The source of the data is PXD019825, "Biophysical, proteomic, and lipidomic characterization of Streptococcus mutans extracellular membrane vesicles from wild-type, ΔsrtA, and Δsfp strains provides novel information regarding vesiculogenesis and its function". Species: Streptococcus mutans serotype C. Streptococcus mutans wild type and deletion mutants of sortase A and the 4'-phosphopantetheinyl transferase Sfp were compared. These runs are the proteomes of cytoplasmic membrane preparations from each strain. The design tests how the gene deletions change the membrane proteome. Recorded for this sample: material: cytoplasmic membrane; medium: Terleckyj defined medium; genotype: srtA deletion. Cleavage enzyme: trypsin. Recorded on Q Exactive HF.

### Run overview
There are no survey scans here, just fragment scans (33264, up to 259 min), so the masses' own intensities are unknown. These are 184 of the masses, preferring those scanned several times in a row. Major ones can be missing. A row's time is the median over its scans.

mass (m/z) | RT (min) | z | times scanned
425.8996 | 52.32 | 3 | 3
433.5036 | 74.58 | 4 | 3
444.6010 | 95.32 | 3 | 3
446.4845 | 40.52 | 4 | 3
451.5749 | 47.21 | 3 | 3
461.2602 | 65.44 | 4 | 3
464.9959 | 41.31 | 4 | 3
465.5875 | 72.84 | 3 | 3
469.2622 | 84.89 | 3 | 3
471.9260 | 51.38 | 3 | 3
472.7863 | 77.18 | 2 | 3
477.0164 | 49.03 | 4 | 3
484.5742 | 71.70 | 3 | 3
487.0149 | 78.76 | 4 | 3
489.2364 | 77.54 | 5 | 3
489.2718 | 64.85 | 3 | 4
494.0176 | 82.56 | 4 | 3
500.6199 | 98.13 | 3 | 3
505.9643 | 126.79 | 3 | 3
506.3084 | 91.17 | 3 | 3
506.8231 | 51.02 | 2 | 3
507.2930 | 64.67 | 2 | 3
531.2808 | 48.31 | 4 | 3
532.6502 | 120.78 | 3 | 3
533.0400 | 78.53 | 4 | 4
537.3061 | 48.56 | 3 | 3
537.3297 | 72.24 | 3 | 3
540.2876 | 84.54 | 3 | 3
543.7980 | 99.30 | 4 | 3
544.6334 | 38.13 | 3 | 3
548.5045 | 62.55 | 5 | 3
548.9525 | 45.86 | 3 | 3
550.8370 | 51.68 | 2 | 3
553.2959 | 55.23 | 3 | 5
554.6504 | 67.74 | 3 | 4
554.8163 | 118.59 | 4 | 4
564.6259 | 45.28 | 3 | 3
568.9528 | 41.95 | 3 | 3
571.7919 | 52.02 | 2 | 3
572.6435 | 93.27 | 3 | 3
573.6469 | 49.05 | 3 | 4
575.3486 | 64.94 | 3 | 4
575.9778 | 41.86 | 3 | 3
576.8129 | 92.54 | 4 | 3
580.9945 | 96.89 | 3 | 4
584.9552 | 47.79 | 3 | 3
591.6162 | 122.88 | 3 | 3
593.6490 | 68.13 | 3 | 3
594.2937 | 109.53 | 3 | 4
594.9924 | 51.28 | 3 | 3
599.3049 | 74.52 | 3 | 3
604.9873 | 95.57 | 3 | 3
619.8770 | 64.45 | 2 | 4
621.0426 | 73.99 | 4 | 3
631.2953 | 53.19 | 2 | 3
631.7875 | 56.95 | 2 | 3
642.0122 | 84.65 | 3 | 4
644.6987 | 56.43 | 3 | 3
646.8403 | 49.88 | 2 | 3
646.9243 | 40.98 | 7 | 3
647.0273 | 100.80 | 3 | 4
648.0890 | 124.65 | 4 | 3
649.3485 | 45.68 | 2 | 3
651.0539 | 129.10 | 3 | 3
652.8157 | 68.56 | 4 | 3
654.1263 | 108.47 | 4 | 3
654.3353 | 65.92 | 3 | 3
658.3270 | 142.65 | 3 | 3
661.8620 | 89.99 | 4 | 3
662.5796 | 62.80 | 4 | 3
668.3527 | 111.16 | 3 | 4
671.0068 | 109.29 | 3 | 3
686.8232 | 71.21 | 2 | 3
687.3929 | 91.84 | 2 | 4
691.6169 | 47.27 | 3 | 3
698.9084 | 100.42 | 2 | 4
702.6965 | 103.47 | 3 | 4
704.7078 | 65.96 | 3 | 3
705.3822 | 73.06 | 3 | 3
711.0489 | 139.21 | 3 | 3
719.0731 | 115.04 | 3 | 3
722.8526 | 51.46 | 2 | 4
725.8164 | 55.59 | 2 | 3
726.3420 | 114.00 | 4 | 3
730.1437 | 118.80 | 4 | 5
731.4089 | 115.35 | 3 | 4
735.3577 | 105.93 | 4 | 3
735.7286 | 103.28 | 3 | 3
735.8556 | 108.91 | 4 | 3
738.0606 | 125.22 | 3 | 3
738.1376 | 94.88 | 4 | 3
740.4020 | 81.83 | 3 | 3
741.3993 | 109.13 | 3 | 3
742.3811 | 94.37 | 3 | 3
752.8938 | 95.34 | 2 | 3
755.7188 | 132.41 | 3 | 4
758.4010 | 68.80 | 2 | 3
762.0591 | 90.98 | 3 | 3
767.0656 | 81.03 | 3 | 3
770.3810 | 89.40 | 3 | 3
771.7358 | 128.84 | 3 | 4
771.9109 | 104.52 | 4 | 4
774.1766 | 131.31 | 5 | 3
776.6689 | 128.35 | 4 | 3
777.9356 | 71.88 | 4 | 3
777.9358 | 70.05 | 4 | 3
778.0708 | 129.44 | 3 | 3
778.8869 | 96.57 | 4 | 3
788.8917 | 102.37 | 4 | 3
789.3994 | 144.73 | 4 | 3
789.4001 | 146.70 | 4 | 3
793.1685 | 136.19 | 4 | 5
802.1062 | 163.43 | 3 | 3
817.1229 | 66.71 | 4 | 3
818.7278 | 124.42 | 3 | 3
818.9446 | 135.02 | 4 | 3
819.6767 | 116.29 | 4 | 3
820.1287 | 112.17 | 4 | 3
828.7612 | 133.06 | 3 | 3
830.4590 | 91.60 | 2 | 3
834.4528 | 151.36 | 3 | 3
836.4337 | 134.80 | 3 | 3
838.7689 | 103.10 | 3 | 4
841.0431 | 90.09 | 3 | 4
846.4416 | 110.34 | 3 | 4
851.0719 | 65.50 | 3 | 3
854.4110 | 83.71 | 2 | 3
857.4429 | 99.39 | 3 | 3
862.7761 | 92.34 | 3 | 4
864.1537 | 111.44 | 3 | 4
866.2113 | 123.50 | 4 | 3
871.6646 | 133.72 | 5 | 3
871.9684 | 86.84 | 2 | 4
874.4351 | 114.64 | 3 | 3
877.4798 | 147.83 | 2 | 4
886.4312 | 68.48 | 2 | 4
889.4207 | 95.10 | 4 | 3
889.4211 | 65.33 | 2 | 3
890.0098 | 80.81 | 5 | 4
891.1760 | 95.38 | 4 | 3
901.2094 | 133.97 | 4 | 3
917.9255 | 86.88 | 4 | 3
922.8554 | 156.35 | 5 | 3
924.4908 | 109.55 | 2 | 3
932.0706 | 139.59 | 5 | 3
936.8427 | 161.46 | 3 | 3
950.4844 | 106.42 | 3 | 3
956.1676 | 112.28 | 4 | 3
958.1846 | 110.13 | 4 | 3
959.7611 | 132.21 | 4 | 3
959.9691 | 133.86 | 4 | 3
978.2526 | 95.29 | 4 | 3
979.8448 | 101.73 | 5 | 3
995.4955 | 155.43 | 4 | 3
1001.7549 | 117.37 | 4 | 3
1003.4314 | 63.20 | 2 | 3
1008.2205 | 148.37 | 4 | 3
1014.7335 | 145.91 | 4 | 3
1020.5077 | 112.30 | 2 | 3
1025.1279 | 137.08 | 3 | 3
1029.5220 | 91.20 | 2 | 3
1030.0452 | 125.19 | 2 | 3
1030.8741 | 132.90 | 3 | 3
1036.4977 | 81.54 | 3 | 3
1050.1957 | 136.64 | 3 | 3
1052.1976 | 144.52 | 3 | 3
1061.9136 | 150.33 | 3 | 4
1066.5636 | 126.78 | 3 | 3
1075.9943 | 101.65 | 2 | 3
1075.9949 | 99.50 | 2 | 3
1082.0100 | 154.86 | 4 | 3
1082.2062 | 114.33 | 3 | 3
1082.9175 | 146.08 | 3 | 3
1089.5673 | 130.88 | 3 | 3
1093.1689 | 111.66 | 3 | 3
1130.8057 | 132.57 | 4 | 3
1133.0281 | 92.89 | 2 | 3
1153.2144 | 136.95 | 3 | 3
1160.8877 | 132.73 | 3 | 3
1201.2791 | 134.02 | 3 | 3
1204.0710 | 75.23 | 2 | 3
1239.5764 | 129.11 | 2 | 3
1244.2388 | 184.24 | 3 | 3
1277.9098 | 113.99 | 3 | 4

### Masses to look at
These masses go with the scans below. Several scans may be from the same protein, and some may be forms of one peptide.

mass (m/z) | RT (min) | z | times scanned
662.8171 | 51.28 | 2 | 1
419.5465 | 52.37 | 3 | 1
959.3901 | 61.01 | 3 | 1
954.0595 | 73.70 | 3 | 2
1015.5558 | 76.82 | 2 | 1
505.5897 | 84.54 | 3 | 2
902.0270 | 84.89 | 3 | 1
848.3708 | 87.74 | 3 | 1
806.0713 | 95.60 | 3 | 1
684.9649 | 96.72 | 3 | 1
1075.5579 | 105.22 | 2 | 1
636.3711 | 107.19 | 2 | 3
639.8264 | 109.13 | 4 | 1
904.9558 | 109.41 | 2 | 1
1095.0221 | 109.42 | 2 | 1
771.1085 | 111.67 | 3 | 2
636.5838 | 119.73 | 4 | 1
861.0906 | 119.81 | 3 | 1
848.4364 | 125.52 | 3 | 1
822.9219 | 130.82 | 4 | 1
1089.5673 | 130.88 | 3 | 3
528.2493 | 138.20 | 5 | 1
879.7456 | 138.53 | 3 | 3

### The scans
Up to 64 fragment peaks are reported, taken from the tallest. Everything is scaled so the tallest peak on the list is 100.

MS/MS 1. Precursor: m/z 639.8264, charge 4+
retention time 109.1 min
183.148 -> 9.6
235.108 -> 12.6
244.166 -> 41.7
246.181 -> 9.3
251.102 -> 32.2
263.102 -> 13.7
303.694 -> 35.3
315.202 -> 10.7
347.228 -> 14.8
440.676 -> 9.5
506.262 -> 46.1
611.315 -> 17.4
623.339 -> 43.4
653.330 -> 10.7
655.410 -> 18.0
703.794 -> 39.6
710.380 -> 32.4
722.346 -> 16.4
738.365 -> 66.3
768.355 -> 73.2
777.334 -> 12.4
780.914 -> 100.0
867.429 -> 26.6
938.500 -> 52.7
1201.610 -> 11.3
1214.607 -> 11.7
Shortlist: {"DYKVFDVEPIRDEVLDFETVK": 0.90}
Source protein: Formate acetyltransferase (pfl, Q59934)
Annotation: 246.181: y2; 347.228: y3; 623.339: y5; 738.365: y6; 780.914: y13 2+; 506.262: b4; 653.330: b5; 768.355: b6; 867.429: b7; 251.102: a2; 235.108: int(FD-CO); 263.102: int(FD); 611.315: int(PIRDE); 710.380: int(PIRDEV)

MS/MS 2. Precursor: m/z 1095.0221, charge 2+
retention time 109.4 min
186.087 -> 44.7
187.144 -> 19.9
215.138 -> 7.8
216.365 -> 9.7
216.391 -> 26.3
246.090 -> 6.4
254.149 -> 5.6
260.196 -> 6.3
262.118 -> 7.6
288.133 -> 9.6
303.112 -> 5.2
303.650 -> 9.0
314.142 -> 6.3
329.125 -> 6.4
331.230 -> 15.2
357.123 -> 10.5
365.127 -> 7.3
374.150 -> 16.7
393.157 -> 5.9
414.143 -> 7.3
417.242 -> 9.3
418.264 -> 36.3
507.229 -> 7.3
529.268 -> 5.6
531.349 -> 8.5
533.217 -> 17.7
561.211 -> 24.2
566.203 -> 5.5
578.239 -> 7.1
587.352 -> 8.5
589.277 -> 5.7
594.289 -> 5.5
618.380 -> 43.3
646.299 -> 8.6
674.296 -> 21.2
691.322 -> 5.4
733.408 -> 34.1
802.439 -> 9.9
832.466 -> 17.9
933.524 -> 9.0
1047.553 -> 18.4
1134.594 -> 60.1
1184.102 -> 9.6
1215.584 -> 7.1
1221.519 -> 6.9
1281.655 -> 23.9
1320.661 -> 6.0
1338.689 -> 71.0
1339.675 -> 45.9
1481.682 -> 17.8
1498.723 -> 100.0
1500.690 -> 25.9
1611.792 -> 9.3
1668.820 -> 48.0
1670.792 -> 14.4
Shortlist: {"ANMGFGIC[+57.0215]GFSNTVDSLSAIK": 0.99}
Source protein: Formate acetyltransferase (pfl, Q59934)
Annotation: 260.196: y2; 331.230: y3; 418.264: y4; 531.349: y5; 618.380: y6; 733.408: y7; 832.466: y8; 933.524: y9; 1047.553: y10; 1134.594: y11; 1281.655: y12; 1338.689: y13; 1498.723: y14; 1611.792: y15; 1668.820: y16; 186.087: b2; 374.150: b4; 578.239: b6; 691.322: b7; 1320.661: y13-H2O; 1481.682: y14-NH3; 357.123: b4-NH3; 561.211: b6-NH3; 674.296: b7-NH3; 246.090: int(NM); 262.118: int(GFG); 303.112: int(NMG); 365.127: int(C[+57.0215]GF); 393.157: int(MGFG)

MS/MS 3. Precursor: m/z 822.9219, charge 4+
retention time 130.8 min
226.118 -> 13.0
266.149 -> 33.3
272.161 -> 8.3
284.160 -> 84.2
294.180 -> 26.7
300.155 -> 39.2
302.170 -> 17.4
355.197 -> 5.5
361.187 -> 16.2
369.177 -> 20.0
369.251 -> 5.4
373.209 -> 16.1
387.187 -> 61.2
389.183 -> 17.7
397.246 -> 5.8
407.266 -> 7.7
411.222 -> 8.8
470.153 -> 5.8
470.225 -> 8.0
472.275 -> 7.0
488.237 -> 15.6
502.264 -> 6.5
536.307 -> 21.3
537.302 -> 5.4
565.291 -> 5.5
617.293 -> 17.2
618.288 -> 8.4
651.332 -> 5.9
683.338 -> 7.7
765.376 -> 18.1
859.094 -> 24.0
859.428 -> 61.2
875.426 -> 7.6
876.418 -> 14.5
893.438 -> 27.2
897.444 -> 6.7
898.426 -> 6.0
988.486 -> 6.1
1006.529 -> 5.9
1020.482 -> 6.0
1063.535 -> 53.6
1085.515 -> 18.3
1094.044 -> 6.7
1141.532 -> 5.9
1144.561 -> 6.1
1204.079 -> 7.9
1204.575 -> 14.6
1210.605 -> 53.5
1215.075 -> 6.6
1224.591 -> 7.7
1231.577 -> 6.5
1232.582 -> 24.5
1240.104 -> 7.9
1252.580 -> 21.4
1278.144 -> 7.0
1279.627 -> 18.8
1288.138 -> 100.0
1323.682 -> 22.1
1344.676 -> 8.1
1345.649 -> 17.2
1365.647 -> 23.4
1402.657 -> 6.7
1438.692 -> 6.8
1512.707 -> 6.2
Shortlist: {"ITSIADIPAGYIDKENELIFGIQNDELFK, carrying a sodium ion in place of a proton (+21.982 Da) at an undetermined site": 0.90}
Source protein: Formate acetyltransferase (pfl, Q59934)
Annotation: 294.180: y2; 407.266: y3; 536.307: y4; 651.332: y5; 765.376: y6; 893.438: y7; 1006.529: y8; 1063.535: y9; 1210.605: y10; 1323.682: y11; 1094.044: y18 2+; 1204.079: y20 2+; 1288.138: y22 2+; 859.094: y22 3+; 1344.676: y23 2+; 302.170: b3; 875.426: y7-H2O; 876.418: y7-NH3; 1279.627: y22-NH3 2+; 284.160: b3-H2O; 397.246: b4-H2O; 226.118: int(PAG); 272.161: int(SIA); 300.155: int(IAD); 373.209: int(TSIA); 387.187: int(SIAD); 389.183: int(PAGY); 502.264: int(PAGYI); 859.428: y22 3+ isotope; 1204.575: y20 2+ isotope

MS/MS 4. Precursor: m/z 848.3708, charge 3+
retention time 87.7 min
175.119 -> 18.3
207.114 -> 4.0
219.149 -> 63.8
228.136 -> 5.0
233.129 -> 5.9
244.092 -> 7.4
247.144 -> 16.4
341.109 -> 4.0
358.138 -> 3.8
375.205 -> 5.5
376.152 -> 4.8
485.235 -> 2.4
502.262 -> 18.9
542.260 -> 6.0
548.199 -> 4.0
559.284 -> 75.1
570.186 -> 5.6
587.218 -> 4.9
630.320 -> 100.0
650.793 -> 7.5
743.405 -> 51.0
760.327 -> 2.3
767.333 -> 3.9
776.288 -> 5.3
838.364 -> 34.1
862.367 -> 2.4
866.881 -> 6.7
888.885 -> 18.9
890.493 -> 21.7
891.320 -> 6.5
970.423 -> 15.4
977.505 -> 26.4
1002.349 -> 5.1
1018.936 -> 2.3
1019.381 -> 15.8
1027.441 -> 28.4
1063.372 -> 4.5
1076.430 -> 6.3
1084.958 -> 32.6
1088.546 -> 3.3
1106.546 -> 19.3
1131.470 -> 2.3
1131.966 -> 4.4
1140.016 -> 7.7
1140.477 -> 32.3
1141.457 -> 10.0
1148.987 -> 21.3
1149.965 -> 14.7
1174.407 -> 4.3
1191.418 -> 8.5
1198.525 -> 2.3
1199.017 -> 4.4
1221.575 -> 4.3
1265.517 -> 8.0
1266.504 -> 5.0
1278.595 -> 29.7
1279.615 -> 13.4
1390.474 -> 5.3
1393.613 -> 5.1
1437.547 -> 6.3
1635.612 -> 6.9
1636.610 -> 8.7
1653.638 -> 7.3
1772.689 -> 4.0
Shortlist: {"FVQDNYTPYDGDESFLAGPTER with a sodium ion in place of a proton (+21.982 Da) (unlocalised)": 0.90}
Source protein: Formate acetyltransferase (pfl, Q59934)
Annotation: 175.119: y1; 502.262: y4; 559.284: y5; 630.320: y6; 743.405: y7; 977.505: y9; 1106.546: y10; 1221.575: y11; 1278.595: y12; 838.364: y15 2+; 888.885: y16 2+; 970.423: y17 2+; 1027.441: y18 2+; 1084.958: y19 2+; 1148.987: y20 2+; 1198.525: y21 2+; 247.144: b2; 375.205: b3; 767.333: b6; 1265.517: b10; 1437.547: b12; 1653.638: b14; 485.235: y4-NH3; 542.260: y5-NH3; 1088.546: y10-H2O; 1018.936: y18-NH3 2+; 1140.477: y20-NH3 2+; 1635.612: b14-H2O; 1636.610: b14-NH3; 219.149: a2; 228.136: int(VQ); 244.092: int(QD); 358.138: int(QDN); 1199.017: y21 2+ isotope

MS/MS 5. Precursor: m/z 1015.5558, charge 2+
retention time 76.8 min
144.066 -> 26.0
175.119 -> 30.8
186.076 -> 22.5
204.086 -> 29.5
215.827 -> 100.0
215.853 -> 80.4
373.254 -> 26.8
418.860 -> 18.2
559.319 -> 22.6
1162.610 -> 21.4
Shortlist: {"LREEINLQYQALGEVVR": 0.90}
Source protein: Formate acetyltransferase (pfl, Q59934)
Annotation: 175.119: y1; 373.254: y3; 559.319: y5; 1162.610: y10

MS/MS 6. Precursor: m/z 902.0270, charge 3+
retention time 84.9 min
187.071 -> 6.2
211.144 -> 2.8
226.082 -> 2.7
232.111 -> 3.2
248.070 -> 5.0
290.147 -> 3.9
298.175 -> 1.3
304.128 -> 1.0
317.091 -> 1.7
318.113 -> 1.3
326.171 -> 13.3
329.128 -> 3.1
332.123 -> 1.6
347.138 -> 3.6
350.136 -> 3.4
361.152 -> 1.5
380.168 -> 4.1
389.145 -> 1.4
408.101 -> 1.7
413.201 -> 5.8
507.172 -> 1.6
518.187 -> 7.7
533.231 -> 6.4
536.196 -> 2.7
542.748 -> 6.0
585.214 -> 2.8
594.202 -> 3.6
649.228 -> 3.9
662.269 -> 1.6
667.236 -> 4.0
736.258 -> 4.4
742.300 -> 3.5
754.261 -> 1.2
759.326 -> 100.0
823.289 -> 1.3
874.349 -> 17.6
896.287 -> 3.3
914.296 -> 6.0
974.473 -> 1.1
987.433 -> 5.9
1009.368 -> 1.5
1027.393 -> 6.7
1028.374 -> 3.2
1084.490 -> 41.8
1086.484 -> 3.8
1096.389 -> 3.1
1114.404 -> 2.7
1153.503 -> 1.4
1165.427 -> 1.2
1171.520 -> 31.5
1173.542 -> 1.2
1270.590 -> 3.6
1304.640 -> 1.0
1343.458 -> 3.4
Shortlist: {"EGYGEMSC[+57.0215]ISC[+57.0215]C[+57.0215]VSPLDPENEDR": 0.99}
Source protein: Formate acetyltransferase (pfl, Q59934)
Annotation: 290.147: y2; 533.231: y4; 662.269: y5; 759.326: y6; 380.168: y6 2+; 874.349: y7; 987.433: y8; 1084.490: y9; 542.748: y9 2+; 1171.520: y10; 1270.590: y11; 187.071: b2; 350.136: b3; 536.196: b5; 667.236: b6; 754.261: b7; 914.296: b8; 1027.393: b9; 1114.404: b10; 742.300: y6-NH3; 1153.503: y10-H2O; 332.123: b3-H2O; 389.145: b4-H2O; 518.187: b5-H2O; 649.228: b6-H2O; 736.258: b7-H2O; 896.287: b8-H2O; 1009.368: b9-H2O; 1096.389: b10-H2O; 211.144: int(PL); 248.070: int(SC[+57.0215]); 298.175: int(SPL); 318.113: int(GEM); 326.171: int(PLD); 329.128: int(C[+57.0215]VS-H2O); 347.138: int(C[+57.0215]VS); 361.152: int(SC[+57.0215]I); 408.101: int(SC[+57.0215]C[+57.0215]); 413.201: int(SPLD); 507.172: int(SC[+57.0215]C[+57.0215]V); 585.214: int(PENED)

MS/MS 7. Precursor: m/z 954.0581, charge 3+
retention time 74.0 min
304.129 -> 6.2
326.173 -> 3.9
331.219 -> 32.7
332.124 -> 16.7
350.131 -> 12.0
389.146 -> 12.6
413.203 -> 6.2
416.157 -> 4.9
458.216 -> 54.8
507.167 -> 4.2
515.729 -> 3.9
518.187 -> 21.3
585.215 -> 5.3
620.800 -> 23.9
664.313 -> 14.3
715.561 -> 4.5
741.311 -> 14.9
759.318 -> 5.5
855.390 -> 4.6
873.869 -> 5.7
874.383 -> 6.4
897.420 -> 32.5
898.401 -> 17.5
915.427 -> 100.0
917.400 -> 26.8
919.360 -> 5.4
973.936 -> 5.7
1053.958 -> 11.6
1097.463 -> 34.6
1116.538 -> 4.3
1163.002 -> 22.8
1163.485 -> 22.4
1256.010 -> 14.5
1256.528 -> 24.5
Relative to scan 6, this peptide measures about 156.09 Da heavier. Shared peaks include that scan's b3. Moved by the same mass, divided by the ion's charge: scan 6's y6 to 915.427 (y7 here), y6 2+ to 458.216 (y7 2+ here), y9 2+ to 620.800 (y10 2+ here).
Shortlist: {"EGYGEMSC[+57.0215]ISC[+57.0215]C[+57.0215]VSPLDPENEDRR": 0.99}
Source protein: Formate acetyltransferase (pfl, Q59934)
Annotation: 331.219: y2; 915.427: y7; 458.216: y7 2+; 515.729: y8 2+; 620.800: y10 2+; 664.313: y11 2+; 873.869: y14 2+; 917.400: y15 2+; 973.936: y16 2+; 1053.958: y17 2+; 1097.463: y18 2+; 1163.002: y19 2+; 1256.010: y21 2+; 350.131: b3; 897.420: y7-H2O; 898.401: y7-NH3; 332.124: b3-H2O; 389.146: b4-H2O; 518.187: b5-H2O; 413.203: int(SPLD); 507.167: int(SC[+57.0215]C[+57.0215]V); 585.215: int(PENED); 741.311: int(PENEDR)

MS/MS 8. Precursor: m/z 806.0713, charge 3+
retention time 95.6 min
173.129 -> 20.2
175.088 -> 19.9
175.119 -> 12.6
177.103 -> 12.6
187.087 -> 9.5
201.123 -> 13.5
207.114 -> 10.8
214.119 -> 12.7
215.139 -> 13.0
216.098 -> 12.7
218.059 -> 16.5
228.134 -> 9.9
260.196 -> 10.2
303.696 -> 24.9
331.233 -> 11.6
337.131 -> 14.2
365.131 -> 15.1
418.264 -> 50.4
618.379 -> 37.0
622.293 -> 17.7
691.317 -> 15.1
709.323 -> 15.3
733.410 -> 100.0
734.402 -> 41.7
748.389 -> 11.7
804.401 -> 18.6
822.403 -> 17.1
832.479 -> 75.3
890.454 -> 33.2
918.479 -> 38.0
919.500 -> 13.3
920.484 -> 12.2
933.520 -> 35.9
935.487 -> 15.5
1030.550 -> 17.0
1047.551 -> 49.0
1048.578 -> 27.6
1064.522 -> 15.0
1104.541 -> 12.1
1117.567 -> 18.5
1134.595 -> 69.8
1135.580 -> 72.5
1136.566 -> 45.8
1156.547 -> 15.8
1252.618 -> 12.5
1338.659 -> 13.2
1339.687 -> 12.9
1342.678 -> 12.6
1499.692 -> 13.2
Relative to scan 2, this peptide measures about 227.16 Da heavier. The peaks in common include scan 2's y3, y4, y6, y7, y8, y9, y10 and y11. Shifted by that mass: that scan's b7 to 918.479 (b9 here).
Shortlist: {"VKANMGFGIC[+57.0215]GFSNTVDSLSAIK": 0.99}
Source protein: Formate acetyltransferase (pfl, Q59934)
Annotation: 260.196: y2; 331.233: y3; 418.264: y4; 618.379: y6; 733.410: y7; 832.479: y8; 933.520: y9; 1047.551: y10; 1134.595: y11; 918.479: b9; 201.123: y4-NH3 2+; 1030.550: y10-NH3; 1117.567: y11-NH3; 216.098: int(NT); 218.059: int(C[+57.0215]G)

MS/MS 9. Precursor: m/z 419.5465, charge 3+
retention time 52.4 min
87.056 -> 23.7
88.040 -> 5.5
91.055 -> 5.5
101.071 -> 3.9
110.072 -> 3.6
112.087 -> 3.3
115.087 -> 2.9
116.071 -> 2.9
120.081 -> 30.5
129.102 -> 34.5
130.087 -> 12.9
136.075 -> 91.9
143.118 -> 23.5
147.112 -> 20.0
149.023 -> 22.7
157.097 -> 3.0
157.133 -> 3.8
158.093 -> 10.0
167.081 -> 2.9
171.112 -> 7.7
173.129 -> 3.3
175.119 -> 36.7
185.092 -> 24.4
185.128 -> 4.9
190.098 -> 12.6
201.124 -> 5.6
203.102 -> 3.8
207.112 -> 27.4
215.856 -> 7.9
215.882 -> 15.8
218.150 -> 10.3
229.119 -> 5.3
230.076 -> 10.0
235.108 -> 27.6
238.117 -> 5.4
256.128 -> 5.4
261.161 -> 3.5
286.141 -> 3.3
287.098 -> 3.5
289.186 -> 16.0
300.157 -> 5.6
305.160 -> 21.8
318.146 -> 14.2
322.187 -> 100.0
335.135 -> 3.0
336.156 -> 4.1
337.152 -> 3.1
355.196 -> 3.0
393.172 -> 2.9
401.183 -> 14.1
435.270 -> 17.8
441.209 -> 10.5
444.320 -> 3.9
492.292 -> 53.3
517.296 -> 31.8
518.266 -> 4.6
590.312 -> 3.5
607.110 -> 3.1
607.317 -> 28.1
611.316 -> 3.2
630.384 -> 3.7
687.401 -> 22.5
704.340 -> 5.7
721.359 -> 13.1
Shortlist: {"YATTVNDGIFR": 0.99}
Source protein: Formate acetyltransferase (pfl, Q59934)
Annotation: 175.119: y1; 322.187: y2; 435.270: y3; 492.292: y4; 607.317: y5; 721.359: y6; 235.108: b2; 336.156: b3; 158.093: y1-NH3; 305.160: y2-NH3; 704.340: y6-NH3; 318.146: b3-H2O; 518.266: b5-H2O; 207.112: a2; 143.118: int(GI-CO); 171.112: int(GI); 173.129: int(TV-CO); 185.092: int(TT-H2O); 201.124: int(TV); 203.102: int(TT); 230.076: int(ND); 261.161: int(IF); 286.141: int(DGI); 287.098: int(NDG); 87.056: imm N; 88.040: imm D; 112.087: imm R-NH3; 120.081: imm F; 136.075: imm Y
Probable second peptide in the scan: QGTTALGIVEAAK/3 at m/z 420.24, with 147.112: y1; 218.150: y2; 289.186: y3; 517.296: y5; 630.384: y6; 687.401: y7

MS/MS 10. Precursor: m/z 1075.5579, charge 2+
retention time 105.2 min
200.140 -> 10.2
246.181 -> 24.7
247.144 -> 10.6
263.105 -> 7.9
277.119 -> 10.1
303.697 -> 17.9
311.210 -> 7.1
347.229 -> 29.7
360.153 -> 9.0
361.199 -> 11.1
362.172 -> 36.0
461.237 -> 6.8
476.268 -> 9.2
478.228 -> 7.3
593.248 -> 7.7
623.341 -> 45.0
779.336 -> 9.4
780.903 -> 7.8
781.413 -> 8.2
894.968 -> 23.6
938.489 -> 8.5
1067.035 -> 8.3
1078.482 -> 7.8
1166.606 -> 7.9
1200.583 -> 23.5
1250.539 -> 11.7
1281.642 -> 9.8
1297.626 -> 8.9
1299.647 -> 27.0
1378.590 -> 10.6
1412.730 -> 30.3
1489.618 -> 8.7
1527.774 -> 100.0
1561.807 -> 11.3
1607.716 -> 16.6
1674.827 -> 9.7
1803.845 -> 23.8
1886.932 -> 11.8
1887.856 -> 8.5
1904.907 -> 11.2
Compared with scan 1, this peptide measures about 406.18 Da lighter. The peaks in common include scan 1's y2, y3, y5 and y13 2+. Moved by the same mass: scan 1's b6 to 362.172 (b3 here).
Shortlist: {"VFDVEPIRDEVLDFETVK": 0.99}
Source protein: Formate acetyltransferase (pfl, Q59934)
Annotation: 246.181: y2; 347.229: y3; 476.268: y4; 623.341: y5; 780.903: y13 2+; 894.968: y15 2+; 247.144: b2; 362.172: b3; 461.237: b4; 1200.583: b10; 1299.647: b11; 1412.730: b12; 1527.774: b13; 1674.827: b14; 1803.845: b15; 1904.907: b16; 938.489: b8-H2O; 1281.642: b11-H2O; 1886.932: b16-H2O; 1887.856: b16-NH3; 1067.035: precursor-NH3 2+; 277.119: int(FE)

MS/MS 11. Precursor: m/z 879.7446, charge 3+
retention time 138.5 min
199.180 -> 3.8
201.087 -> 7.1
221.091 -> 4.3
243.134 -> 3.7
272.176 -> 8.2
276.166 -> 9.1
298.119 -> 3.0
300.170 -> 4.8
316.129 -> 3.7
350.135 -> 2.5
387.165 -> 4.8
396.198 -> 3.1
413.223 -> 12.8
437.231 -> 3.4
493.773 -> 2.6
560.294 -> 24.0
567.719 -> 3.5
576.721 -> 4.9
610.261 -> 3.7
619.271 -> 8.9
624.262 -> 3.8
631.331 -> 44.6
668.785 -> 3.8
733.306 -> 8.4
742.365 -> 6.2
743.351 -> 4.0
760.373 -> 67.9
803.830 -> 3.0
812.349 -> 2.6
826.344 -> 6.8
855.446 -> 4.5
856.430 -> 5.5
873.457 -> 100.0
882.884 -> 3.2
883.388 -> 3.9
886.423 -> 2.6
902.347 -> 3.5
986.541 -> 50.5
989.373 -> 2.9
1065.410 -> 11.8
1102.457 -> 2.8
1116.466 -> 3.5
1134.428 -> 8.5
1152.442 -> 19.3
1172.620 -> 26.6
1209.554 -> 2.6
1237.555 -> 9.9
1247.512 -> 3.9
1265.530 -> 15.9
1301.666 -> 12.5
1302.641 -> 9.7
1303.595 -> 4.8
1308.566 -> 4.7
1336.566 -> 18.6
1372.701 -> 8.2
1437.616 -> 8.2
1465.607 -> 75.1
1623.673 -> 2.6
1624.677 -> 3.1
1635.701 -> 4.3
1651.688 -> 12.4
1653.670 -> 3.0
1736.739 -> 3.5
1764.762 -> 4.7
Shortlist: {"YGEDDDRVDSIAEWLLEAFHTR": 0.99}
Source protein: Formate acetyltransferase (pfl, Q59934)
Annotation: 276.166: y2; 413.223: y3; 560.294: y4; 631.331: y5; 760.373: y6; 873.457: y7; 437.231: y7 2+; 986.541: y8; 493.773: y8 2+; 1172.620: y9; 1301.666: y10; 1372.701: y11; 221.091: b2; 350.135: b3; 1065.410: b9; 1152.442: b10; 576.721: b10 2+; 1265.530: b11; 1336.566: b12; 668.785: b12 2+; 1465.607: b13; 733.306: b13 2+; 1651.688: b14; 826.344: b14 2+; 1764.762: b15; 882.884: b15 2+; 396.198: y3-NH3; 742.365: y6-H2O; 743.351: y6-NH3; 855.446: y7-H2O; 856.430: y7-NH3; 1134.428: b10-H2O; 567.719: b10-H2O 2+; 1247.512: b11-H2O; 624.262: b11-H2O 2+; 1308.566: a12; 1437.616: a13; 201.087: int(AE); 243.134: int(LE); 272.176: int(WL-CO); 298.119: int(EW-H2O); 300.170: int(WL); 316.129: int(EW); 387.165: int(AEW); 883.388: b15 2+ isotope

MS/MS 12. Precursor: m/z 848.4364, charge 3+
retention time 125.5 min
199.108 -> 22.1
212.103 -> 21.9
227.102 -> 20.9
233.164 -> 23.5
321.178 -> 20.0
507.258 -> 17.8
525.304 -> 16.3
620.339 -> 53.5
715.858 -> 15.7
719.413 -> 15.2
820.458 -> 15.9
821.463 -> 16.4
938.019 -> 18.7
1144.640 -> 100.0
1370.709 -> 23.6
Shortlist: {"FLNTLDNIGNAPEPNLTVLWSSK": 0.90}
Source protein: Formate acetyltransferase (pfl, Q59934)
Annotation: 321.178: y3; 507.258: y4; 620.339: y5; 719.413: y6; 820.458: y7; 1144.640: y10; 233.164: a2; 199.108: int(PE-CO); 212.103: int(PN); 227.102: int(PE); 525.304: int(PNLTV); 821.463: y7 isotope

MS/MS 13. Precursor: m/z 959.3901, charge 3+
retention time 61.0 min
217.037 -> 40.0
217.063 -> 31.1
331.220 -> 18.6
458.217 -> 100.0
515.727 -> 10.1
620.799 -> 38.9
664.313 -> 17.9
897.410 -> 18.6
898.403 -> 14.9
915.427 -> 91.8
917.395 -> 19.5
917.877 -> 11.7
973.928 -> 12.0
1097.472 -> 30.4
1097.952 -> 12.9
Relative to scan 7, the neutral mass is about 16.00 Da heavier. The peaks in common include scan 7's y7, y7 2+, y8 2+, y10 2+, y11 2+, y15 2+, y16 2+ and y18 2+.
Shortlist: {"EGYGEM[+15.9949]SC[+57.0215]ISC[+57.0215]C[+57.0215]VSPLDPENEDRR": 0.90}
Source protein: Formate acetyltransferase (pfl, Q59934)
Annotation: 331.220: y2; 915.427: y7; 458.217: y7 2+; 515.727: y8 2+; 620.799: y10 2+; 664.313: y11 2+; 917.395: y15 2+; 973.928: y16 2+; 1097.472: y18 2+; 897.410: y7-H2O; 898.403: y7-NH3

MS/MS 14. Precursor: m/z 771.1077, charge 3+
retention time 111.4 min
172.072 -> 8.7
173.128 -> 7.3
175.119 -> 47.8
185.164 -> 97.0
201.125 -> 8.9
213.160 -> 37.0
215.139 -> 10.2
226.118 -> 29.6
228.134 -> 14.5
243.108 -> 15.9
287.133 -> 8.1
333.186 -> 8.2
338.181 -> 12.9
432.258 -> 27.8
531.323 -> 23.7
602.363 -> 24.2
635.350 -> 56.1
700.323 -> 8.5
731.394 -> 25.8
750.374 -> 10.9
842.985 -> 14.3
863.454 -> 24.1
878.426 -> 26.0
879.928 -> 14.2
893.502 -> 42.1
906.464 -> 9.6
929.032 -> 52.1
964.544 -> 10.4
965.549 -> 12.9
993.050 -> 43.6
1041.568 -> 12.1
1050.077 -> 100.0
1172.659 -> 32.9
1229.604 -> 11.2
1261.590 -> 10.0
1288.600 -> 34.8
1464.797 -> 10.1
Shortlist: {"VINGAATSLGRVPIVLDIFAER": 0.99}
Source protein: Formate acetyltransferase (pfl, Q59934)
Annotation: 175.119: y1; 635.350: y5; 750.374: y6; 863.454: y7; 1172.659: y10; 842.985: y15 2+; 893.502: y16 2+; 929.032: y17 2+; 964.544: y18 2+; 993.050: y19 2+; 1050.077: y20 2+; 213.160: b2; 287.133: y2-NH3; 1041.568: y20-NH3 2+; 185.164: a2; 172.072: int(NG); 228.134: int(IN); 243.108: int(NGA)

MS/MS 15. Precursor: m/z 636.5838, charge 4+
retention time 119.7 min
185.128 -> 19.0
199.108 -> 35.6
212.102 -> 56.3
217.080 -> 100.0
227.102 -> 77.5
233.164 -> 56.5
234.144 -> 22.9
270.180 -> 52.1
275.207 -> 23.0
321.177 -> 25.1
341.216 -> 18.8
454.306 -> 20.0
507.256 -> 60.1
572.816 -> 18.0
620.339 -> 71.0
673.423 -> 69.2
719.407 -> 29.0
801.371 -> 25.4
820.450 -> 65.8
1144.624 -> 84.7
Same neutral mass as scan 12, at another charge, but 6 min earlier. Recurring here: scan 12's y3, y4, y5, y6, y7 and y10.
Shortlist: {"FLNTLDNIGNAPEPNLTVLWSSK": 0.90}
Source protein: Formate acetyltransferase (pfl, Q59934)
Annotation: 234.144: y2; 321.177: y3; 507.256: y4; 620.339: y5; 719.407: y6; 820.450: y7; 1144.624: y10; 572.816: y10 2+; 801.371: b7-NH3; 233.164: a2; 199.108: int(PE-CO); 212.102: int(PN); 227.102: int(PE)

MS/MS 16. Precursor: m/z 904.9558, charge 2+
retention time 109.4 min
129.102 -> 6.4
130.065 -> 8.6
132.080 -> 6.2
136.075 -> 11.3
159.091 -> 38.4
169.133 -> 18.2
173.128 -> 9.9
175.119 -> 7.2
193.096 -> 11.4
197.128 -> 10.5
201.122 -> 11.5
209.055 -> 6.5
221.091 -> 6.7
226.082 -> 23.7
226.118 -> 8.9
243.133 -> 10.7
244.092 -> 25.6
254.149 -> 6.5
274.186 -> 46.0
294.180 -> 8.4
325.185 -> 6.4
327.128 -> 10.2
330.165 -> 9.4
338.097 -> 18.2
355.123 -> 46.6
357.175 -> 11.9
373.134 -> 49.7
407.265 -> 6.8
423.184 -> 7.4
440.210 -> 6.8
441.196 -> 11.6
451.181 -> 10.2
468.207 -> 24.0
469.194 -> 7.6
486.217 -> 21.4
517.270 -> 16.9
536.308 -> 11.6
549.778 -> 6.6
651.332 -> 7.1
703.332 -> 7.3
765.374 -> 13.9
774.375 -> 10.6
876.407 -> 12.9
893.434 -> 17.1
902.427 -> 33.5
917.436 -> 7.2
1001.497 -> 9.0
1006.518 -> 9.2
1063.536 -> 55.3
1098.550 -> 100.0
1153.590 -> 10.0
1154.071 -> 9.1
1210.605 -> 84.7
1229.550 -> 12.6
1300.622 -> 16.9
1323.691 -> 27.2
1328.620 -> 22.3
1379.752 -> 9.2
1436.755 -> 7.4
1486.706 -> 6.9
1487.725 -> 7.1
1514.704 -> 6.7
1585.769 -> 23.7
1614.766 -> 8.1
Compared with scan 3, this peptide measures about 1479.76 Da lighter. The peaks in common include scan 3's y4, y5, y6, y7, y8, y9, y10 and y11.
Shortlist: {"ENELIFGIQNDELFK": 0.99}
Source protein: Formate acetyltransferase (pfl, Q59934)
Annotation: 294.180: y2; 407.265: y3; 536.308: y4; 651.332: y5; 765.374: y6; 893.434: y7; 1006.518: y8; 1063.536: y9; 1210.605: y10; 1323.691: y11; 244.092: b2; 373.134: b3; 486.217: b4; 129.102: y1-H2O; 876.407: y7-NH3; 226.082: b2-H2O; 355.123: b3-H2O; 468.207: b4-H2O; 469.194: b4-NH3; 243.133: int(EL); 357.175: int(NEL)

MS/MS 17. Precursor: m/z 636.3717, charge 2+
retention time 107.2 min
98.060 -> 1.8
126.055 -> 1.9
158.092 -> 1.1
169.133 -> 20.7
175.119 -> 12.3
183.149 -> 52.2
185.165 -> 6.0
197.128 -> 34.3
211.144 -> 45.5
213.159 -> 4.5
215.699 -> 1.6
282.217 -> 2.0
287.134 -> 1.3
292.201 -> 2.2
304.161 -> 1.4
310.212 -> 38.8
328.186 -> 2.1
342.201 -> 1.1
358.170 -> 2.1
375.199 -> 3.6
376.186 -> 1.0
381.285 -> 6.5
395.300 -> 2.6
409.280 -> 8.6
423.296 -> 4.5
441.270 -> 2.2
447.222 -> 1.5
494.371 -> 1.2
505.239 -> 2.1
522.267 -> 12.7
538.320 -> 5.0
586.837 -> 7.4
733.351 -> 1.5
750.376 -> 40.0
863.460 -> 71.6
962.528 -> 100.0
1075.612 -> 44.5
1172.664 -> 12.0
Relative to scan 14, this peptide measures about 1039.57 Da lighter. Recurring here: that scan's y1, y6, y7 and y10.
Shortlist: {"VPIVLDIFAER": 0.99}
Source protein: Formate acetyltransferase (pfl, Q59934)
Annotation: 175.119: y1; 304.161: y2; 375.199: y3; 522.267: y4; 750.376: y6; 863.460: y7; 962.528: y8; 1075.612: y9; 1172.664: y10; 586.837: y10 2+; 197.128: b2; 310.212: b3; 409.280: b4; 158.092: y1-NH3; 287.134: y2-NH3; 358.170: y3-NH3; 505.239: y4-NH3; 733.351: y6-NH3; 292.201: b3-H2O; 169.133: a2; 282.217: a3; 381.285: a4; 183.149: int(PI-CO); 185.165: int(IV-CO); 211.144: int(PI); 213.159: int(IV); 328.186: int(VLD); 342.201: int(LDI); 376.186: int(DIF); 423.296: int(PIVL); 441.270: int(IVLD); 447.222: int(DIFA); 538.320: int(PIVLD)

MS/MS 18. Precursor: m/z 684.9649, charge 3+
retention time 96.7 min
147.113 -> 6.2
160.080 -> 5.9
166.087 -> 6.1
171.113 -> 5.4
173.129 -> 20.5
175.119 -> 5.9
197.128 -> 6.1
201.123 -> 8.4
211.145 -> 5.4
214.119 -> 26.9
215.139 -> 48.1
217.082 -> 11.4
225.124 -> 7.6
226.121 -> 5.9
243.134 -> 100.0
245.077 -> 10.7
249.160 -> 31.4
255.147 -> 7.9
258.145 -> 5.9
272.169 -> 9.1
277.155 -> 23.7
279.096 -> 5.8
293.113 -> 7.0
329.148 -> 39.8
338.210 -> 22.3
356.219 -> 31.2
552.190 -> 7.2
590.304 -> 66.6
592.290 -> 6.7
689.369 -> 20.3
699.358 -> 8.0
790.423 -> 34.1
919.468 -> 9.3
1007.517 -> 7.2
Shortlist: {"DEDGYIYDYETVGNFPR": 0.90}
Source protein: Formate acetyltransferase (pfl, Q59934)
Annotation: 175.119: y1; 272.169: y2; 590.304: y5; 689.369: y6; 790.423: y7; 919.468: y8; 245.077: b2; 255.147: y2-NH3; 217.082: a2; 258.145: int(TVG)

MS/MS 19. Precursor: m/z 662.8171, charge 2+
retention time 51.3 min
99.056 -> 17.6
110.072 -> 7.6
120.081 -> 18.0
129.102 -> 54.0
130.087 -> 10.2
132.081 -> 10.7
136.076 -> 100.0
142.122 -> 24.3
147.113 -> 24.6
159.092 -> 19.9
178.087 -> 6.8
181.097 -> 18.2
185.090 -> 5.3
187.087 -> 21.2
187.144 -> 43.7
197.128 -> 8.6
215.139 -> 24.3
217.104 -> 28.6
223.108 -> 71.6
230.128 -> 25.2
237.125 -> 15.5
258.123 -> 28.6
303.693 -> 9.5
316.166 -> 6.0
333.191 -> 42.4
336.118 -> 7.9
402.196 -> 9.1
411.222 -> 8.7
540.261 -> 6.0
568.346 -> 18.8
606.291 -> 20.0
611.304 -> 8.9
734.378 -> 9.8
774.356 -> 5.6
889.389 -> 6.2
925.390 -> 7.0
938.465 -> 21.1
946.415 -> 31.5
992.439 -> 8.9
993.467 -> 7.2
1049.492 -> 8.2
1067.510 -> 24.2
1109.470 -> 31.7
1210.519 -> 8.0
Shortlist: {"AWEGFKGTDWK": 0.99}
Source protein: Formate acetyltransferase (pfl, Q59934)
Annotation: 147.113: y1; 333.191: y2; 606.291: y5; 734.378: y6; 938.465: y8; 1067.510: y9; 258.123: b2; 992.439: b9; 129.102: y1-H2O; 130.087: y1-NH3; 316.166: y2-NH3; 1049.492: y9-H2O; 230.128: a2; 402.196: int(KGTD); 120.081: imm F; 159.092: imm W

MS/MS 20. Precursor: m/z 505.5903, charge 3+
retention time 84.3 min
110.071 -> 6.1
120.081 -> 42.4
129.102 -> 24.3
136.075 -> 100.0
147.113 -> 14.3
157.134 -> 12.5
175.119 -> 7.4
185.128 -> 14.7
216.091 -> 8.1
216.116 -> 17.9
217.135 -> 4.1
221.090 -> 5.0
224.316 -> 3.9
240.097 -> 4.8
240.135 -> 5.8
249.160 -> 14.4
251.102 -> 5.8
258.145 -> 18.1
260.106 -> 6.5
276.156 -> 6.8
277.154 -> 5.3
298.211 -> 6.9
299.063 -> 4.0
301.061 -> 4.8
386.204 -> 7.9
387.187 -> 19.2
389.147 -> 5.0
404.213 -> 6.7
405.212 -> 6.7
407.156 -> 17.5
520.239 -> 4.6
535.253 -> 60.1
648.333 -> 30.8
Shortlist: {"LALYGADYLMQEK": 0.99}
Source protein: Formate acetyltransferase (pfl, Q59934)
Annotation: 147.113: y1; 276.156: y2; 404.213: y3; 535.253: y4; 648.333: y5; 185.128: b2; 298.211: b3; 129.102: y1-H2O; 258.145: y2-H2O; 386.204: y3-H2O; 387.187: y3-NH3; 157.134: a2; 221.090: int(YG); 249.160: int(LY-CO); 260.106: int(MQ); 277.154: int(LY); 389.147: int(MQE); 405.212: int(ALYG); 407.156: int(YGAD); 136.075: imm Y

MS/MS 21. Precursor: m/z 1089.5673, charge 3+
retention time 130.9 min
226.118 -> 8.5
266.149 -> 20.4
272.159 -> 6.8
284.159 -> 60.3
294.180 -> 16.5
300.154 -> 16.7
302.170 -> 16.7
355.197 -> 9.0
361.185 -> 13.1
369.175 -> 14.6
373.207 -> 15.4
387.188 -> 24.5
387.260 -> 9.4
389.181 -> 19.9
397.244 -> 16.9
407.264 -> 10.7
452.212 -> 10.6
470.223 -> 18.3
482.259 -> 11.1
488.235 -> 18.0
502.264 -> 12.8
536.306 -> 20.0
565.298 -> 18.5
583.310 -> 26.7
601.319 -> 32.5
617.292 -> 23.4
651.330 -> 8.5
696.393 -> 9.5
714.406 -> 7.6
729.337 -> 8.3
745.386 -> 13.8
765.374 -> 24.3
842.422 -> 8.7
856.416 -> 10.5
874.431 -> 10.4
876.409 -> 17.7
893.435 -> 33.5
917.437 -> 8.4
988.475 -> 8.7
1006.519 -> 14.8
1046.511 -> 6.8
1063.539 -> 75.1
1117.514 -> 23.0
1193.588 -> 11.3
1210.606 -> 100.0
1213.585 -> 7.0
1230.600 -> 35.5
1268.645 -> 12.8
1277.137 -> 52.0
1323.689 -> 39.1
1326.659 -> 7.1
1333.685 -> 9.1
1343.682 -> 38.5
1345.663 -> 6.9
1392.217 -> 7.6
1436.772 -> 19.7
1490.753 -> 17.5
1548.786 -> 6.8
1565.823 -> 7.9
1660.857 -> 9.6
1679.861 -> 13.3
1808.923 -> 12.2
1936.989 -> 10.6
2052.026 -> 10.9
Against scan 3, the neutral mass is about 21.98 Da lighter. Shared peaks include that scan's y4, y5, y6, y7, y8, y9, y10 and y11. Shifted by that mass, divided by the ion's charge: scan 3's y22 2+ to 1277.137, y23 2+ to 1333.685.
Shortlist: {"ITSIADIPAGYIDKENELIFGIQNDELFK": 0.99}
Source protein: Formate acetyltransferase (pfl, Q59934)
Annotation: 294.180: y2; 407.264: y3; 536.306: y4; 651.330: y5; 765.374: y6; 893.435: y7; 1006.519: y8; 1063.539: y9; 1210.606: y10; 1323.689: y11; 1436.772: y12; 1565.823: y13; 1679.861: y14; 1936.989: y16; 2052.026: y17; 1277.137: y22 2+; 1333.685: y23 2+; 302.170: b3; 601.319: b6; 714.406: b7; 876.409: y7-NH3; 1046.511: y9-NH3; 1193.588: y10-NH3; 1548.786: y13-NH3; 284.159: b3-H2O; 397.244: b4-H2O; 583.310: b6-H2O; 696.393: b7-H2O; 842.422: b16-H2O 2+; 226.118: int(PAG); 272.159: int(SIA); 300.154: int(IAD); 373.207: int(TSIA); 387.188: int(SIAD); 389.181: int(PAGY); 502.264: int(PAGYI); 617.292: int(PAGYID)

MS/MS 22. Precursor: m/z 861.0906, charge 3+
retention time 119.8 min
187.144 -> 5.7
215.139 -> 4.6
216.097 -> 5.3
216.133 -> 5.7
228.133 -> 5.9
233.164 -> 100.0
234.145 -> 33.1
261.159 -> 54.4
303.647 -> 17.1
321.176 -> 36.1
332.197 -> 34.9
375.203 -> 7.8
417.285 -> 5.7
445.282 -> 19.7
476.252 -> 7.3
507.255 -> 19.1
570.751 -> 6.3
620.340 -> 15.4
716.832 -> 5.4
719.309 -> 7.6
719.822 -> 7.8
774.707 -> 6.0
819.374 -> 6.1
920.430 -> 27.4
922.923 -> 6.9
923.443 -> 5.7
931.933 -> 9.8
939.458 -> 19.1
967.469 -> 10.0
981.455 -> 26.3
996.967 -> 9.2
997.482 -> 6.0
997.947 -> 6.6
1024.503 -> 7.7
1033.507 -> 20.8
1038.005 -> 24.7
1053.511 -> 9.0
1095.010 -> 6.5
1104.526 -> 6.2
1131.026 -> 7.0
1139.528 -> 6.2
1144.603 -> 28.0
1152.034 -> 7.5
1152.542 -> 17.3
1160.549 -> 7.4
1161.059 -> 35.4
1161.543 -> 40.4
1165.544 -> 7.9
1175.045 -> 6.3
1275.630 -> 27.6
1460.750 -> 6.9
Shortlist: {"FLNTLDNIGNAPEPNLTVLWSSK + a calcium ion in place of two protons (+37.947 Da) (site open)": 0.40}
Source protein: Formate acetyltransferase (pfl, Q59934), if the peptide is right
Annotation: 234.145: y2; 321.176: y3; 507.255: y4; 620.340: y5; 939.458: y17 2+; 996.967: y18 2+; 1053.511: y19 2+; 1161.059: y21 2+; 261.159: b2; 375.203: b3; 476.252: b4; 216.133: y2-H2O; 1152.542: y21-NH3 2+; 233.164: a2; 187.144: int(TL-CO); 215.139: int(TL); 216.097: int(NT); 228.133: int(LN)

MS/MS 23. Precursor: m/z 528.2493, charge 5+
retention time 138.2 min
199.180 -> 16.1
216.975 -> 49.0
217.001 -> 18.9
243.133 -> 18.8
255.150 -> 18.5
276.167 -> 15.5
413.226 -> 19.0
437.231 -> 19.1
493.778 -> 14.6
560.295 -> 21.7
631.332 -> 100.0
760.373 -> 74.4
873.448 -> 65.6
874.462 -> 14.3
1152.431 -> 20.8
Same neutral mass as scan 11, at another charge and at about the same time. The peaks in common include scan 11's y2, y3, y4, y5, y6, y7 2+ and y8 2+.
Shortlist: {"YGEDDDRVDSIAEWLLEAFHTR": 0.90}
Source protein: Formate acetyltransferase (pfl, Q59934)
Annotation: 276.167: y2; 413.226: y3; 560.295: y4; 631.332: y5; 760.373: y6; 437.231: y7 2+; 493.778: y8 2+; 243.133: int(LE)

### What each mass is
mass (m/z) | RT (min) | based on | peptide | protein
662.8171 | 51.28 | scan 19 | AWEGFKGTDWK | pfl
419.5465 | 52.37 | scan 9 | YATTVNDGIFR | pfl
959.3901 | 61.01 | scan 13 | EGYGEM[+15.9949]SC[+57.0215]ISC[+57.0215]C[+57.0215]VSPLDPENEDRR | pfl
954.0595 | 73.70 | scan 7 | EGYGEMSC[+57.0215]ISC[+57.0215]C[+57.0215]VSPLDPENEDRR | pfl
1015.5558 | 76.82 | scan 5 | LREEINLQYQALGEVVR | pfl
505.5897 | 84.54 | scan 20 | LALYGADYLMQEK | pfl
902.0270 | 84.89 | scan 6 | EGYGEMSC[+57.0215]ISC[+57.0215]C[+57.0215]VSPLDPENEDR | pfl
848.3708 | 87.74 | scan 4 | FVQDNYTPYDGDESFLAGPTER, carrying a sodium ion in place of a proton (+21.982 Da) at an undetermined site | pfl
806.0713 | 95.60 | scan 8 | VKANMGFGIC[+57.0215]GFSNTVDSLSAIK | pfl
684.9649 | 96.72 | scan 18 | DEDGYIYDYETVGNFPR | pfl
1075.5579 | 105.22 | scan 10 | VFDVEPIRDEVLDFETVK | pfl
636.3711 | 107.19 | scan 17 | VPIVLDIFAER | pfl
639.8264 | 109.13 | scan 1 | DYKVFDVEPIRDEVLDFETVK | pfl
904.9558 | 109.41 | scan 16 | ENELIFGIQNDELFK | pfl
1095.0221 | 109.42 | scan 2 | ANMGFGIC[+57.0215]GFSNTVDSLSAIK | pfl
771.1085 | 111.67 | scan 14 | VINGAATSLGRVPIVLDIFAER | pfl
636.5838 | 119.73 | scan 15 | FLNTLDNIGNAPEPNLTVLWSSK | pfl
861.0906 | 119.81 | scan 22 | FLNTLDNIGNAPEPNLTVLWSSK and a calcium ion in place of two protons (+37.947 Da), position not fixed by the fragments (only a guess) | pfl, if the peptide is right
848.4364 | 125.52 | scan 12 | FLNTLDNIGNAPEPNLTVLWSSK | pfl
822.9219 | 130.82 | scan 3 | ITSIADIPAGYIDKENELIFGIQNDELFK + a sodium ion in place of a proton (+21.982 Da) (site open) | pfl
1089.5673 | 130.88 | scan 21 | ITSIADIPAGYIDKENELIFGIQNDELFK | pfl
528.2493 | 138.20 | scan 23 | YGEDDDRVDSIAEWLLEAFHTR | pfl
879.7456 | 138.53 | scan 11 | YGEDDDRVDSIAEWLLEAFHTR | pfl

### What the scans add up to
- Scans 1, 2, 3, 4, 5, 6, 7, 8, 9, 10, 11, 12, 13, 14, 15, 16, 17, 18, 19, 20, 21 and 23: 18 peptides of Formate acetyltransferase (pfl, Q59934). These scans cover residues 14-24, 32-53, 79-107, 141-151, 185-197, 214-230, 263-284, 351-373, 403-426, 456-476, 518-540 and 549-587 of its 775 residues. Scan 22 may belong here too.